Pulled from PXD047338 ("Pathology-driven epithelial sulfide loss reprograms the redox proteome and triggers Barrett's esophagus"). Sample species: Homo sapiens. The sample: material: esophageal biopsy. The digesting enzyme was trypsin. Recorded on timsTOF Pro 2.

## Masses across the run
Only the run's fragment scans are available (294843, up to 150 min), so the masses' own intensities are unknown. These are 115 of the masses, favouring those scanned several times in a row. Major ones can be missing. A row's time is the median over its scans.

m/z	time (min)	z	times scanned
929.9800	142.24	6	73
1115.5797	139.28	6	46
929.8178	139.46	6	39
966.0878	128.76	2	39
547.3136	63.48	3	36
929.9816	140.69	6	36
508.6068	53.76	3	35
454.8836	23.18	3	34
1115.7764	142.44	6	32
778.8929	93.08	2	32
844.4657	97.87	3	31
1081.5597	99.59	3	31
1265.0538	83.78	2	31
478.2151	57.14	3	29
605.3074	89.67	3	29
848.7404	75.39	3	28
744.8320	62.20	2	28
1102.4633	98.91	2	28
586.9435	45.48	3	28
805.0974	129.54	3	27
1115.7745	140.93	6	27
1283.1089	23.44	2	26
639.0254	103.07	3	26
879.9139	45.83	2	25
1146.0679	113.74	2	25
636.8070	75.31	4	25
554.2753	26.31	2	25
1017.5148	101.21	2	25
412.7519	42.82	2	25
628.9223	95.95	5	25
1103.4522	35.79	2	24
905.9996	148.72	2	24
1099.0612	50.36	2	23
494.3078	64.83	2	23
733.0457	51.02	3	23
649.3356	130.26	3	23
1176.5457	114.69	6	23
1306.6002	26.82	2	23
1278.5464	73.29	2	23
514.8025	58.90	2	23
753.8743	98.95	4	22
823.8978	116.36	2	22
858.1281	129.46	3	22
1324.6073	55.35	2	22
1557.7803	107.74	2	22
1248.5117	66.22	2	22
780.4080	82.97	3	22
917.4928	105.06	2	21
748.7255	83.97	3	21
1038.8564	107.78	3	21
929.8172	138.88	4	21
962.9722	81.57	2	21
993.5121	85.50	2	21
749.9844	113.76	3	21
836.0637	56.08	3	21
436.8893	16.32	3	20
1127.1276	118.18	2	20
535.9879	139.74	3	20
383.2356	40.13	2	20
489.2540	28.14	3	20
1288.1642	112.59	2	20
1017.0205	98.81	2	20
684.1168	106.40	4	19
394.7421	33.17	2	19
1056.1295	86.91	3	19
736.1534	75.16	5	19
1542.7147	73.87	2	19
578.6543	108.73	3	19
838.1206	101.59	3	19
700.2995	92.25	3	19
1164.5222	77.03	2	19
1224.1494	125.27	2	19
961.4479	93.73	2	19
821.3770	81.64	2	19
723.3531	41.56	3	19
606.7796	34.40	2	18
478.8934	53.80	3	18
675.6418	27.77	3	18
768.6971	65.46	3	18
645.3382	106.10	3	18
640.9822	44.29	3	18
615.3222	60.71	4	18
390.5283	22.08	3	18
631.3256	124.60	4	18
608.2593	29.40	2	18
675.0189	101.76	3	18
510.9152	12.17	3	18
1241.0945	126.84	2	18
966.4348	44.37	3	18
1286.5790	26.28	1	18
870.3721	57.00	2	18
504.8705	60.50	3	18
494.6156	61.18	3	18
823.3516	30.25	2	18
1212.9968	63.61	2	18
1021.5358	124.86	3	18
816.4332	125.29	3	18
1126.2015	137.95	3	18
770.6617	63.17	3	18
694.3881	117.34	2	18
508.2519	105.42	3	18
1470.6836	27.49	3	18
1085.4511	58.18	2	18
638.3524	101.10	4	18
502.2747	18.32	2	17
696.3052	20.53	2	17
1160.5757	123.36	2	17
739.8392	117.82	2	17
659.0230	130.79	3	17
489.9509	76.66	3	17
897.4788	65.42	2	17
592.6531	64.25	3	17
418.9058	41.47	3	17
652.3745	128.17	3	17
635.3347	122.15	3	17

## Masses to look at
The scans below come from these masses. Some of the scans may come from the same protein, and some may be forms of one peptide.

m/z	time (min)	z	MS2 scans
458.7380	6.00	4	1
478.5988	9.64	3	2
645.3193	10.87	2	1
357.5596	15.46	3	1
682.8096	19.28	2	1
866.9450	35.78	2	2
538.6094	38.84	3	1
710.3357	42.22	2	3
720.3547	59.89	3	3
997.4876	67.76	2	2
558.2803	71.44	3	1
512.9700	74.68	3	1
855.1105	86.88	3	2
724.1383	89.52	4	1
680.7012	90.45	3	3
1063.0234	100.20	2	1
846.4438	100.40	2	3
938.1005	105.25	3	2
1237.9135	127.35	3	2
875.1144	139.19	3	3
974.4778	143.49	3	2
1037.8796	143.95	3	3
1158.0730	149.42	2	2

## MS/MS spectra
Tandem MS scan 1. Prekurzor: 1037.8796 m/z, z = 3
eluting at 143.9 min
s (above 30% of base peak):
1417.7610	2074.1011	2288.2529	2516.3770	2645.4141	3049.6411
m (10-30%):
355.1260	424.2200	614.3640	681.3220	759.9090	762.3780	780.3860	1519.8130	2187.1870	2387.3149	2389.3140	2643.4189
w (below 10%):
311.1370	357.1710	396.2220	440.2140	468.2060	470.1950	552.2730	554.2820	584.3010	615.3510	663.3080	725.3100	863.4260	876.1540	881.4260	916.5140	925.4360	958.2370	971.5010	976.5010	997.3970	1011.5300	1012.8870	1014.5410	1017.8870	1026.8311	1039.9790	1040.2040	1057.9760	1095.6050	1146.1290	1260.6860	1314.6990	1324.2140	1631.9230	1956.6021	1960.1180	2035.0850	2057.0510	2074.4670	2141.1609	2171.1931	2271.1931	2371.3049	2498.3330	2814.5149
Match: no reliable match

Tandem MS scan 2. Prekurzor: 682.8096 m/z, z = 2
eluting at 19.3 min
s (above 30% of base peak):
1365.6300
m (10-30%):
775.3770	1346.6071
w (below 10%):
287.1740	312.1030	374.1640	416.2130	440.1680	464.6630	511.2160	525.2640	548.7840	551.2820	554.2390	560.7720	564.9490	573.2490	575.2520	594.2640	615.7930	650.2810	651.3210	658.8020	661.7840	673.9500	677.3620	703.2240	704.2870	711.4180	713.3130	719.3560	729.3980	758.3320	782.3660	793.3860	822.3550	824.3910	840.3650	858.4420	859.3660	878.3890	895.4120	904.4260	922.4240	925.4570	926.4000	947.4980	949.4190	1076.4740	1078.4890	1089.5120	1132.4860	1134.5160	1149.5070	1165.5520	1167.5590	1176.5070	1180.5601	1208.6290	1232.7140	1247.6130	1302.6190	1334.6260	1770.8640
Match: SKAEAESLYQSK, carrying an aluminium ion in place of three protons (+23.958 Da) at an undetermined site [40%]
From: Keratin, type II cytoskeletal 1 (KRT1, P04264) (or a close relative), a common contaminant, if the peptide is right
Annotation: 575.2520 (y10(2+)), 525.2640 (y4), 840.3650 (b8), 416.2130 (b4), 949.4190 (y8), 287.1740 (b3), 822.3550 (b8-H2O), 1149.5070 (y10), 878.3890 (y7), 1132.4860 (y10-NH3)

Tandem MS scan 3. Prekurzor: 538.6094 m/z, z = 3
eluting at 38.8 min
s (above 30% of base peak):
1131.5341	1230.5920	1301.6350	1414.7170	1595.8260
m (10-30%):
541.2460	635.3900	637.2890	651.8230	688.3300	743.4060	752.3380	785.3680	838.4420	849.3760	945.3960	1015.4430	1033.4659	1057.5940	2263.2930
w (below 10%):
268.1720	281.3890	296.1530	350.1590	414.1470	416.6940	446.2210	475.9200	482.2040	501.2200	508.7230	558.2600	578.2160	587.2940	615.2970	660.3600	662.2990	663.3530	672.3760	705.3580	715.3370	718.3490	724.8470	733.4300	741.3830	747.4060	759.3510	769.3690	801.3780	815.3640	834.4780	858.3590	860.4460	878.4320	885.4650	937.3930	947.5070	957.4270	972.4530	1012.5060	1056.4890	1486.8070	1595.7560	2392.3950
Match: QALAVVAEQEREDR [90%]
From: Tumor necrosis factor alpha-induced protein 2 (TNFAIP2, Q03169)
Annotation: 1131.5341 (y9), 1301.6350 (y11), 1414.7170 (y12), 1230.5920 (y10), 1015.4430 (y8-NH3), 635.3900 (b7-H2O), 558.2600 (y4-NH3), 815.3640 (y6-NH3), 296.1530 (b3-NH3), 416.6940 (y6(2+))

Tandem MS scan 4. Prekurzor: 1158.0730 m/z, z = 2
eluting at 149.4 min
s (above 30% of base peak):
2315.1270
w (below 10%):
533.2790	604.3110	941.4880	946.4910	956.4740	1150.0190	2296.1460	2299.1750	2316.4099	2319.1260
Match: FPEDGPELEEILTQLATADAR [60%]
From: Dipeptidyl peptidase 3 (DPP3, Q9NY33), if the peptide is right
Annotation: 2315.1270 (p), 604.3110 (y6), 946.4910 (y9)

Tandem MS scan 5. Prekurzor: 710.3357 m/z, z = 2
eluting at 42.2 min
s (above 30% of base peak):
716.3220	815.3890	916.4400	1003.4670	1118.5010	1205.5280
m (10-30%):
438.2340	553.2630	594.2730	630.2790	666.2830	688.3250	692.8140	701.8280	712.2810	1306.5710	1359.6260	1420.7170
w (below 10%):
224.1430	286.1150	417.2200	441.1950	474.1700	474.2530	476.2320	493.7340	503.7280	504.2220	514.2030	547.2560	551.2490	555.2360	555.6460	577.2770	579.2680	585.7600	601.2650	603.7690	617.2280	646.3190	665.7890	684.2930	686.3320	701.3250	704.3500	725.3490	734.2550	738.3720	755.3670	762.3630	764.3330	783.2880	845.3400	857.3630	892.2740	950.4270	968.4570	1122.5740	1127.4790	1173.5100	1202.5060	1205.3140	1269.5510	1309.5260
Match: LTSDSTVYDYAGK [99%]
From: Cytochrome c oxidase subunit 7A2-like, mitochondrial (COX7A2L, O14548)
Annotation: 1205.5280 (y11), 716.3220 (y6), 916.4400 (y8), 1003.4670 (y9), 1118.5010 (y10), 815.3890 (y7), 701.8280 (p-NH3(2+)), 1306.5710 (y12), 553.2630 (y5), 438.2340 (y4), 594.2730 (y11-H2O(2+)), 701.3250 (p-H2O(2+)), 504.2220 (b5), 686.3320 (b7-H2O), 704.3500 (b7), 493.7340 (y9-NH3(2+)), 476.2320 (a5), 1127.4790 (b10-H2O)

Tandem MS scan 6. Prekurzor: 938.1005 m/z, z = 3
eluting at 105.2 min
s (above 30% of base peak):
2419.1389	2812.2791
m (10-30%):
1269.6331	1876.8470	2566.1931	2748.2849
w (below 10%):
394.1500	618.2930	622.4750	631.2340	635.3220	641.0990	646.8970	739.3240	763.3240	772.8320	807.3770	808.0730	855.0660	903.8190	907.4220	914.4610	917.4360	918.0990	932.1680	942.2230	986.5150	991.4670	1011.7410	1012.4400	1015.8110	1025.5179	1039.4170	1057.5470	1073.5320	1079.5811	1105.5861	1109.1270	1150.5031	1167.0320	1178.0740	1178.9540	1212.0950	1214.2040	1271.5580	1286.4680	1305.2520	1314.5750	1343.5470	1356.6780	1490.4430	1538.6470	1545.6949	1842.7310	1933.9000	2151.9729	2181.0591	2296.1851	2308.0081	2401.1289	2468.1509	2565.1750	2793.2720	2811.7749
Match: M(+31.99)VMPSWFDLM(+15.99)GLSPDAPEDEAGIKK [20%]; alternatively MVM(+31.99)PSWFDLM(+15.99)GLSPDAPEDEAGIKK [10%]; alternatively M(+31.99)VMPSW(+15.99)FDLMGLSPDAPEDEAGIKK [5%]
From: Acyl-protein thioesterase 2 (LYPLA2, O95372), if the peptide is right
Annotation, assuming the first: 2812.2791 (p), 2419.1389 (y22), 1269.6331 (y12), 394.1500 (b3), 1356.6780 (y13), 635.3220 (y12(2+)), 1343.5470 (b11), 2401.1289 (y22-H2O), 986.5150 (y9), 1057.5470 (y10)

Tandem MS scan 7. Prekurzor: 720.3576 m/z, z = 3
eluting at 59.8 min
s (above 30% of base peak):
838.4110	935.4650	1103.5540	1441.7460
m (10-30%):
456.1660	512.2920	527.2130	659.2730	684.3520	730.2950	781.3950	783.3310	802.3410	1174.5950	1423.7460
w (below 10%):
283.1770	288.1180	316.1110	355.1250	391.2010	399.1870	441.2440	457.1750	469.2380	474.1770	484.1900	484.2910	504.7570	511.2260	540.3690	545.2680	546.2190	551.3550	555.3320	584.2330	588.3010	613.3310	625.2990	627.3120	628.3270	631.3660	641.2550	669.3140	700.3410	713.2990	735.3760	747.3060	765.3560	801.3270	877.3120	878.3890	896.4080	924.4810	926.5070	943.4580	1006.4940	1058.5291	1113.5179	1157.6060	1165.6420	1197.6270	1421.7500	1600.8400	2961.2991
Match: (+42.01)-ADSGTAGGAALAAPAPGPGSGGPGPR [99%]
From: Protein phosphatase 1 regulatory subunit 14B (PPP1R14B, Q96C90)
Annotation: 935.4650 (y11), 1103.5540 (y13), 838.4110 (y10), 684.3520 (y8), 783.3310 (b10-H2O), 781.3950 (y9), 730.2950 (b9), 527.2130 (b6-H2O), 659.2730 (b8), 456.1660 (b5-H2O), 1174.5950 (y14), 1006.4940 (y12), 584.2330 (b7-H2O), 896.4080 (b11-H2O), 391.2010 (y9(2+)), 641.2550 (b8-H2O), 474.1770 (b5), 355.1250 (b4-H2O), 316.1110 (b3), 801.3270 (b10), 288.1180 (a3), 627.3120 (y7)

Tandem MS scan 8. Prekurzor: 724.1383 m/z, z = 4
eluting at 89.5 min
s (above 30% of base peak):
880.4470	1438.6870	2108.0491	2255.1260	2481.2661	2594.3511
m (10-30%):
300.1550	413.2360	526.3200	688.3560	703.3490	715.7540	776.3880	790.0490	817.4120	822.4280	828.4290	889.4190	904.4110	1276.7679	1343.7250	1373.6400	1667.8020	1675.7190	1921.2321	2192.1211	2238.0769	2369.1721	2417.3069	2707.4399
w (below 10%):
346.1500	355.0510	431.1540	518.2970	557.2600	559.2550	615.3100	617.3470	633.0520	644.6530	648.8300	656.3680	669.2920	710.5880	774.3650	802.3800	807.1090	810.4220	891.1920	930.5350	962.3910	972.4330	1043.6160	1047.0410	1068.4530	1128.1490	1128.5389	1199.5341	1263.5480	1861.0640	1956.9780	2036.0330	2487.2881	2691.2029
Match: DAIILIFANKQDLPDAM(+15.99)KPHEIQEK [90%]
From: ADP-ribosylation factor 6 (ARF6, P62330)
Annotation: 2481.2661 (y21), 1438.6870 (y12), 2594.3511 (y22), 880.4470 (y7), 2255.1260 (y19), 2108.0491 (y18), 526.3200 (b5), 2238.0769 (y19-NH3), 2707.4399 (y23), 413.2360 (b4), 300.1550 (b3), 703.3490 (y18(3+)), 776.3880 (y13(2+)), 889.4190 (y15-NH3(2+)), 559.2550 (PDAM(+15.99)K internal), 1047.0410 (b19-H2O(2+)), 431.1540 (PDAM(+15.99) internal)

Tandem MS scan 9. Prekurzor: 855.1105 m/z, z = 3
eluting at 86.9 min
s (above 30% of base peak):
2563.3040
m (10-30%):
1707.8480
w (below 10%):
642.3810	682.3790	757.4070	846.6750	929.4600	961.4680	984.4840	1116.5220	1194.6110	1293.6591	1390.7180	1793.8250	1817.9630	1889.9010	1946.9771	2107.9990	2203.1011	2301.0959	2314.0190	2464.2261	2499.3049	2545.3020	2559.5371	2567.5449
Match: VLM(+15.99)EKEFPGFLENQKDPLAVDK [90%]
From: Protein S100-A10 (S100A10, P60903)
Annotation: 2563.3040 (p), 961.4680 (b16(2+)), 757.4070 (y7), 2464.2261 (y21), 682.3790 (b6-CH4SO), 642.3810 (y6), 2203.1011 (b19), 1946.9771 (y17)

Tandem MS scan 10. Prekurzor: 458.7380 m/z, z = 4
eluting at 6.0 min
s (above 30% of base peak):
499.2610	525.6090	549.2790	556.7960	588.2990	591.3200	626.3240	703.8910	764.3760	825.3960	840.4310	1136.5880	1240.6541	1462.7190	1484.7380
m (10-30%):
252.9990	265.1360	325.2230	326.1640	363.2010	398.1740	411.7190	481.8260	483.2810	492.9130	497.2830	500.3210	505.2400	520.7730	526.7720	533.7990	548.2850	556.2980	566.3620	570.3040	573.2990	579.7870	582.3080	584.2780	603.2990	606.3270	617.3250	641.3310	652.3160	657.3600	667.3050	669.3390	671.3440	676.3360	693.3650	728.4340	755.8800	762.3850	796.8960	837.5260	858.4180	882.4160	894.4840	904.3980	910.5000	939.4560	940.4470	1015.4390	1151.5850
Match: KLQGTEPRPSSSNM(+15.99)KR [90%]
From: Kinesin light chain 4 (KLC4, Q9NSK0)
Annotation: 588.2990 (y10(2+)), 825.3960 (y7), 626.3240 (b12-NH3(2+)), 1462.7190 (y13), 591.3200 (b11(2+)), 910.5000 (b8), 579.7870 (y10-NH3(2+)), 582.3080 (b11-H2O(2+)), 326.1640 (y5(2+)), 657.3600 (b6)

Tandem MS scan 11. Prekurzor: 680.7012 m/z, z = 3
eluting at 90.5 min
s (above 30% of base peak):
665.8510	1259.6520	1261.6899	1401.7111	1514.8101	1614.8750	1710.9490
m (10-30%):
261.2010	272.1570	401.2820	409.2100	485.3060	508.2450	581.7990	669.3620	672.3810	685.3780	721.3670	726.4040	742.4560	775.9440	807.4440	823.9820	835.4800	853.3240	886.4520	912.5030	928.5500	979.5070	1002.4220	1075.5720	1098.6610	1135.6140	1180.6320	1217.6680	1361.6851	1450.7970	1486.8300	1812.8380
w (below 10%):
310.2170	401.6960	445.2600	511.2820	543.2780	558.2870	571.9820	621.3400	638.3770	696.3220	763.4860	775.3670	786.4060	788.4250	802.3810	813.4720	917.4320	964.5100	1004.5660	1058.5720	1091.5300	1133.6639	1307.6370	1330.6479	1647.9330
Match: ESLPVIAAPSM(+15.99)WTRPQIK [99%]
From: Golgi resident protein GCP60 (ACBD3, Q9H3P7)
Annotation: 1259.6520 (y10), 1401.7111 (y12), 1514.8101 (y13), 1710.9490 (y15), 665.8510 (y11(2+)), 928.5500 (y7), 742.4560 (y6), 807.4440 (y14(2+)), 1075.5720 (y8), 581.7990 (y9(2+)), 409.2100 (b4-H2O), 912.5030 (y16(2+)), 485.3060 (y4)

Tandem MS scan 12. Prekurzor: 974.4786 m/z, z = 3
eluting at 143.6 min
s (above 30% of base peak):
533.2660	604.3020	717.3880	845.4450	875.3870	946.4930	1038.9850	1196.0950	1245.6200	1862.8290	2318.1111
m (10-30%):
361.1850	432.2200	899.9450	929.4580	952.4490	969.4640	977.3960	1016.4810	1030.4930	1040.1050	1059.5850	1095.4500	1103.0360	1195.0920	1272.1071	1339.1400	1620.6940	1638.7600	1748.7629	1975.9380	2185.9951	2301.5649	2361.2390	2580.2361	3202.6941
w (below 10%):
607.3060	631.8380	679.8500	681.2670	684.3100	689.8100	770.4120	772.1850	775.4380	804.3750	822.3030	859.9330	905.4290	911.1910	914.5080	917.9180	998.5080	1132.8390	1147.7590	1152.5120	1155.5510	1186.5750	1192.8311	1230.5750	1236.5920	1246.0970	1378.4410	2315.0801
Match: SFSERFPEDGPELEEILTQLATADAR [90%]
From: Dipeptidyl peptidase 3 (DPP3, Q9NY33)
Annotation: 2318.1111 (b20), 604.3020 (y6), 946.4930 (y9), 1862.8290 (b16), 717.3880 (y7), 845.4450 (y8), 533.2660 (y5), 1245.6200 (b22(2+)), 875.3870 (b15(2+)), 1038.9850 (b18(2+)), 1975.9380 (b17), 1195.0920 (b21(2+)), 1030.4930 (b18-NH3(2+)), 361.1850 (y3), 1103.0360 (b19(2+)), 929.4580 (y9-NH3), 1059.5850 (y10), 432.2200 (y4), 1620.6940 (b14), 1272.1071 (b23-H2O(2+)), 1186.5750 (b21-NH3(2+)), 689.8100 (b12(2+)), 1236.5920 (b22-H2O(2+)), 1152.5120 (b10)

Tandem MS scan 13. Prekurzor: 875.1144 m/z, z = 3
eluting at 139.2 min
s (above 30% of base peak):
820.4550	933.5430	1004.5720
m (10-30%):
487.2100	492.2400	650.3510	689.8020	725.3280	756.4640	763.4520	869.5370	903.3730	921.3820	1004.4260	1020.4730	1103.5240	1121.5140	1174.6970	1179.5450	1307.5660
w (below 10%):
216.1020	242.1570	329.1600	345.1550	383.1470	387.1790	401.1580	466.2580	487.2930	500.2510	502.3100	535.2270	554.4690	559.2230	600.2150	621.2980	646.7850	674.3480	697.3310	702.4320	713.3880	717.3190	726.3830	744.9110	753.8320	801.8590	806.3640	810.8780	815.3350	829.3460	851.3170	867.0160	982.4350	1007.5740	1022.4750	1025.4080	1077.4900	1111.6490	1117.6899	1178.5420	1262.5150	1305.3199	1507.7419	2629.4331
Match: TNLYQDDAVTGEAAGLALGLVM(+15.99)LGSK [99%]
From: 26S proteasome non-ATPase regulatory subunit 1 (PSMD1, Q99460)
Annotation: 820.4550 (y8), 933.5430 (y9), 1004.5720 (y10), 1121.5140 (b10), 921.3820 (b8), 1174.6970 (y12), 1020.4730 (b9), 650.3510 (y6), 756.4640 (y8-CH4SO), 763.4520 (y7), 1307.5660 (b12), 903.3730 (b8-H2O), 1179.5450 (b11+i), 492.2400 (b4), 1178.5420 (b11), 216.1020 (b2), 717.3190 (b6-H2O)

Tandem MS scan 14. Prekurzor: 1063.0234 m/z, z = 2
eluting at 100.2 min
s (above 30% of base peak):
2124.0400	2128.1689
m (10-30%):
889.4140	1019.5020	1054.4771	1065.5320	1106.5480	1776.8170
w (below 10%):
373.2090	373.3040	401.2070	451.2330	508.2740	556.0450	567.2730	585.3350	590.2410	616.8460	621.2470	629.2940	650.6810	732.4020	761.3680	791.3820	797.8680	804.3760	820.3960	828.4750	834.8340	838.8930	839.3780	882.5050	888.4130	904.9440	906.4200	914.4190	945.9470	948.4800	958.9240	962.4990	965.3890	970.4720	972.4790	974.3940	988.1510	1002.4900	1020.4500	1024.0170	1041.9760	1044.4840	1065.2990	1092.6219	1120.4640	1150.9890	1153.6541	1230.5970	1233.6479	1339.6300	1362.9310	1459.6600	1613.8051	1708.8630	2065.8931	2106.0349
Match: ALSEIAGM(+31.99)TLPYDTLDQVR [40%]
From: NADH-ubiquinone oxidoreductase 75 kDa subunit, mitochondrial (NDUFS1, P28331), if the peptide is right
Annotation: 1106.5480 (y9), 1019.5020 (b10), 585.3350 (b6), 906.4200 (b9), 888.4130 (b9-H2O), 797.8680 (y14-NH3(2+)), 401.2070 (b4), 373.2090 (a4)

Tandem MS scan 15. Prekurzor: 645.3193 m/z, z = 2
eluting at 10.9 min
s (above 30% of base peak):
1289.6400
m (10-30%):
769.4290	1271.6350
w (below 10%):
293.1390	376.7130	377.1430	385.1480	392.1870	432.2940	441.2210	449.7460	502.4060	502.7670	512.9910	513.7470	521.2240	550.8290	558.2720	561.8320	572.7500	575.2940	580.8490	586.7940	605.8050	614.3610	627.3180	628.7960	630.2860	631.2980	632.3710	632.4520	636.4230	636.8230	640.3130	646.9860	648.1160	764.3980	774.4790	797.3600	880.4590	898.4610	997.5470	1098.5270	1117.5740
Match: EYVEHTVKER [90%]
From: DnaJ homolog subfamily C member 8 (DNAJC8, O75937)
Annotation: 1289.6400 (p), 769.4290 (y6), 898.4610 (y7), 636.8230 (p-NH3(2+)), 632.3710 (y5), 997.5470 (y8), 880.4590 (y7-H2O), 449.7460 (y7(2+)), 614.3610 (y5-H2O), 392.1870 (b3), 441.2210 (y7-NH3(2+)), 558.2720 (b9(2+)), 376.7130 (y6-NH3(2+)), 1098.5270 (b9-NH3), 521.2240 (b4)

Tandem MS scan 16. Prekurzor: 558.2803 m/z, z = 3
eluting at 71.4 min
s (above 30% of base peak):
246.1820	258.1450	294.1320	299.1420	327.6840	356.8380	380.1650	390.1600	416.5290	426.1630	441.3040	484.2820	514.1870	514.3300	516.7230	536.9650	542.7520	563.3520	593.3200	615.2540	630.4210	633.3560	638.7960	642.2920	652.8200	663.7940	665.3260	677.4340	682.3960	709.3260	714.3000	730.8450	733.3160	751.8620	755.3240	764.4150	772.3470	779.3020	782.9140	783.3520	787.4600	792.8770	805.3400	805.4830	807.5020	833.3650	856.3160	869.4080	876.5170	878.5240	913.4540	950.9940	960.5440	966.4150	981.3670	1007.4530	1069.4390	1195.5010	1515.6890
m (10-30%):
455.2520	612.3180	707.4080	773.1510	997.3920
Match: EKYDNM(+15.99)AELFAVVK [90%]
From: Vacuolar protein sorting-associated protein 28 homolog (VPS28, Q9UK41)
Annotation: 563.3520 (y5), 876.5170 (y8), 805.4830 (y7), 258.1450 (b2), 390.1600 (b6-H2O(2+)), 246.1820 (y2), 733.3160 (b6-CH4SO), 426.1630 (b7-NH3(2+)), 779.3020 (b6-H2O), 997.3920 (b8)

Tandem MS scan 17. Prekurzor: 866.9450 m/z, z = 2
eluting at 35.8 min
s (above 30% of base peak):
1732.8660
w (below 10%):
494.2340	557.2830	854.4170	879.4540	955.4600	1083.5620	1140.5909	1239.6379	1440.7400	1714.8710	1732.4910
Match: TSSAFVGKTPEASPEPK [90%]
From: 26S proteasome non-ATPase regulatory subunit 1 (PSMD1, Q99460)
Annotation: 1732.8660 (p), 1140.5909 (y11), 1239.6379 (y12), 955.4600 (y9), 854.4170 (y8), 494.2340 (b5), 879.4540 (b9), 557.2830 (y5), 1083.5620 (y10), 1440.7400 (y14-NH3)

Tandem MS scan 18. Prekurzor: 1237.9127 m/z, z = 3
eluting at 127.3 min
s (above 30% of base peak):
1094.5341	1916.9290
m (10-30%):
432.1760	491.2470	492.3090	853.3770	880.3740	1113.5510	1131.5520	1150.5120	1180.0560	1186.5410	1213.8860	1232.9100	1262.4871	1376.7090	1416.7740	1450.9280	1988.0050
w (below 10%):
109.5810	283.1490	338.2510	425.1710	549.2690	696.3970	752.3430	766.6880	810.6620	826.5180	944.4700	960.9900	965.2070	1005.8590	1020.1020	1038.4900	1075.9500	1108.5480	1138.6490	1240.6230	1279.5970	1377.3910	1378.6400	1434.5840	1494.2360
Match: NYNVPYEPDSVVM(+15.99)AEAPPGVETDLIDVGFTDDVK [60%]
From: IST1 homolog (IST1, P53990), if the peptide is right
Annotation: 1916.9290 (y18), 1094.5341 (y21(2+)), 1988.0050 (y19), 880.3740 (b7), 1108.5480 (y10)

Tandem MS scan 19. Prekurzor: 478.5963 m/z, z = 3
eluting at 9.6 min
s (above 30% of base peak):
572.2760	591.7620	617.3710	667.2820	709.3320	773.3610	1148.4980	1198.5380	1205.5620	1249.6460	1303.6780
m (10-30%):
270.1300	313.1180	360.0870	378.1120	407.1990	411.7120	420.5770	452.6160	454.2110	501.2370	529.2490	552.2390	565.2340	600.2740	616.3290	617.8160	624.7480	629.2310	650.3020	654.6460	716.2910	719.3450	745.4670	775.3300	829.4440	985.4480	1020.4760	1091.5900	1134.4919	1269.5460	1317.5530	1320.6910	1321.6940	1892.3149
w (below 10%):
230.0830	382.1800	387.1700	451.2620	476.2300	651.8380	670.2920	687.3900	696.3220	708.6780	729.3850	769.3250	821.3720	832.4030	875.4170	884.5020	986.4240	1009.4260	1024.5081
Match: LAGTSGSDKGLSGKR [90%]
From: Thymocyte nuclear protein 1 (THYN1, Q9P016)
Annotation: 1249.6460 (y13), 617.3710 (y6), 1091.5900 (y11), 1321.6940 (y14+i), 1320.6910 (y14), 616.3290 (y13-H2O(2+)), 745.4670 (y7), 651.8380 (y14-H2O(2+))

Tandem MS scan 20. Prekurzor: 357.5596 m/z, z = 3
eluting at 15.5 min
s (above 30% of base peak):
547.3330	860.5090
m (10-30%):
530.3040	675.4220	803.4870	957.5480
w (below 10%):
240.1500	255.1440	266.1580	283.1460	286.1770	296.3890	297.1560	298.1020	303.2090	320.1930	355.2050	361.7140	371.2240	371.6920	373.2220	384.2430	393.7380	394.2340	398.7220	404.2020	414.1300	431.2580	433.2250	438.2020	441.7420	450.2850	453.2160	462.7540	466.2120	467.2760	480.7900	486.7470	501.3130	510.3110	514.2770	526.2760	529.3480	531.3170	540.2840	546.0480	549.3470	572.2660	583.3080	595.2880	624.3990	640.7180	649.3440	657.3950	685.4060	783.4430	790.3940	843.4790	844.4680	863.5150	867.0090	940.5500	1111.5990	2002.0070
Match: LPGQKPFKR [90%]
From: Pyridoxal-dependent decarboxylase domain-containing protein 1 (PDXDC1, Q6P996)
Annotation: 547.3330 (y4), 860.5090 (y7), 675.4220 (y5), 957.5480 (y8), 803.4870 (y6), 530.3040 (y4-NH3), 450.2850 (y3), 940.5500 (y8-NH3), 303.2090 (y2), 393.7380 (y6-NH3(2+)), 501.3130 (KPFK internal), 843.4790 (y7-NH3), 373.2220 (KPF internal)

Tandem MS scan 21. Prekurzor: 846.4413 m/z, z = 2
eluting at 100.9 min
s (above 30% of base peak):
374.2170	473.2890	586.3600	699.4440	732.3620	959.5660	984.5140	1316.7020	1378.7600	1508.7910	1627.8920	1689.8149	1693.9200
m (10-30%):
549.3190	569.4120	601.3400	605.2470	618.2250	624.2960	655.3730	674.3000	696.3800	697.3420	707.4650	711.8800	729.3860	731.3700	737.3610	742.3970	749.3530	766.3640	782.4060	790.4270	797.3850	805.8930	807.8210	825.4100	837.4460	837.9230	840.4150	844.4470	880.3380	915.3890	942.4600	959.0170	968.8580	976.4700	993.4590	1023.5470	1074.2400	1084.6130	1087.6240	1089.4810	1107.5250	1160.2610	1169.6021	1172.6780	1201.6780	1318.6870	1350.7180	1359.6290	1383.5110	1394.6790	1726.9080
Match: DFIDNQM(+15.99)LLLVAQR [99%]
From: Protein phosphatase Slingshot homolog 3 (SSH3, Q8TE77)
Annotation: 959.5660 (y8), 586.3600 (y5), 699.4440 (y6), 374.2170 (y3), 1316.7020 (y11), 473.2890 (y4), 1318.6870 (b11), 1087.6240 (y9), 837.4460 (p-H2O(2+)), 1201.6780 (y10), 1089.4810 (b9-NH3), 837.9230 (p-NH3(2+)), 880.3380 (b7), 605.2470 (b5), 601.3400 (y10(2+))

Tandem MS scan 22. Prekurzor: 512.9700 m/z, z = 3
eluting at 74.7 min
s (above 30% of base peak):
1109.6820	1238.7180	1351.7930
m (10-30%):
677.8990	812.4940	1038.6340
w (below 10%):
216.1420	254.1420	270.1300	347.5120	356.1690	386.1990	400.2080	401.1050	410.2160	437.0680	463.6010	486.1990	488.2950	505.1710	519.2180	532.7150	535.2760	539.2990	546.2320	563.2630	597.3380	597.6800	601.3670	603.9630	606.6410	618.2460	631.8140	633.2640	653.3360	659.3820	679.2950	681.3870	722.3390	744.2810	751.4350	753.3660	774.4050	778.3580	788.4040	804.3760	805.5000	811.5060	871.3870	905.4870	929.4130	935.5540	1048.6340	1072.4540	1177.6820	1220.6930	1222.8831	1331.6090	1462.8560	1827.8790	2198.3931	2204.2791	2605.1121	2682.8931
Match: GQLEAARPLLALER [90%]
From: Tumor necrosis factor alpha-induced protein 2 (TNFAIP2, Q03169)
Annotation: 1351.7930 (y12), 1238.7180 (y11), 1109.6820 (y10), 1038.6340 (y9), 601.3670 (y5), 811.5060 (y7), 1462.8560 (y13-NH3), 1220.6930 (y11-H2O)

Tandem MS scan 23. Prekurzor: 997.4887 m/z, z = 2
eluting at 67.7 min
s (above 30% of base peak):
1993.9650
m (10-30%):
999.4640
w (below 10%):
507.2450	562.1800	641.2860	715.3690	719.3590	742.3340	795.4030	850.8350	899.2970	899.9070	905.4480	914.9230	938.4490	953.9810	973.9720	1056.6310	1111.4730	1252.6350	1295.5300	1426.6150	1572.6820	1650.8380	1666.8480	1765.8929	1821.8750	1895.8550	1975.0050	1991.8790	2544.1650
Match: SPPGSGASTPVGPWDQAVQR [90%]
From: Protein phosphatase Slingshot homolog 3 (SSH3, Q8TE77)
Annotation: 1993.9650 (p), 1252.6350 (y11), 742.3340 (b9), 938.4490 (b11), 905.4480 (y18(2+)), 953.9810 (y19(2+)), 641.2860 (b8)

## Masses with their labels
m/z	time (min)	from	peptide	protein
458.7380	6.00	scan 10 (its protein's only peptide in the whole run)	KLQGTEPRPSSSNM(+15.99)KR	KLC4 (rests on one peptide)
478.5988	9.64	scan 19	LAGTSGSDKGLSGKR	THYN1
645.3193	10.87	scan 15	EYVEHTVKER	DNAJC8
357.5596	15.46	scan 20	LPGQKPFKR	PDXDC1
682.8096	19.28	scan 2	SKAEAESLYQSK + an aluminium ion in place of three protons (+23.958 Da) (site open) (only a guess)	KRT1 (or a close relative), a contaminant, if the peptide is right
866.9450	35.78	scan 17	TSSAFVGKTPEASPEPK	PSMD1
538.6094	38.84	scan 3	QALAVVAEQEREDR	TNFAIP2
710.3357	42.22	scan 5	LTSDSTVYDYAGK	COX7A2L
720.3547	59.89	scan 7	(+42.01)-ADSGTAGGAALAAPAPGPGSGGPGPR	PPP1R14B
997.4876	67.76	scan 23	SPPGSGASTPVGPWDQAVQR	SSH3
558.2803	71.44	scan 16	EKYDNM(+15.99)AELFAVVK	VPS28
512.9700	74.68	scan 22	GQLEAARPLLALER	TNFAIP2
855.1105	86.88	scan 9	VLM(+15.99)EKEFPGFLENQKDPLAVDK	S100A10
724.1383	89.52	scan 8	DAIILIFANKQDLPDAM(+15.99)KPHEIQEK	ARF6
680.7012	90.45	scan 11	ESLPVIAAPSM(+15.99)WTRPQIK	ACBD3
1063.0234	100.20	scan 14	ALSEIAGM(+31.99)TLPYDTLDQVR (only a guess)	NDUFS1, if the peptide is right
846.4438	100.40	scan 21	DFIDNQM(+15.99)LLLVAQR	SSH3
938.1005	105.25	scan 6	M(+31.99)VMPSWFDLM(+15.99)GLSPDAPEDEAGIKK (only a guess)	LYPLA2, if the peptide is right
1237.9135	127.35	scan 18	NYNVPYEPDSVVM(+15.99)AEAPPGVETDLIDVGFTDDVK (uncertain)	IST1, if the peptide is right
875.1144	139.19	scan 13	TNLYQDDAVTGEAAGLALGLVM(+15.99)LGSK	PSMD1
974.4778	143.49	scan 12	SFSERFPEDGPELEEILTQLATADAR	DPP3
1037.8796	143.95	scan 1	not assigned	-
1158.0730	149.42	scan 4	FPEDGPELEEILTQLATADAR (uncertain)	DPP3, if the peptide is right

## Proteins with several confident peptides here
- Scans 3 and 22: 2 peptides of Tumor necrosis factor alpha-induced protein 2 (TNFAIP2, Q03169). These scans cover residues 89-102 and 153-166 of its 654 residues.
- Scans 13 and 17: 2 peptides of 26S proteasome non-ATPase regulatory subunit 1 (PSMD1, Q99460). These scans cover residues 303-319 and 499-524 of its 953 residues.
- Scans 21 and 23: 2 peptides of Protein phosphatase Slingshot homolog 3 (SSH3, Q8TE77). These scans cover residues 9-28 and 313-326 of its 659 residues.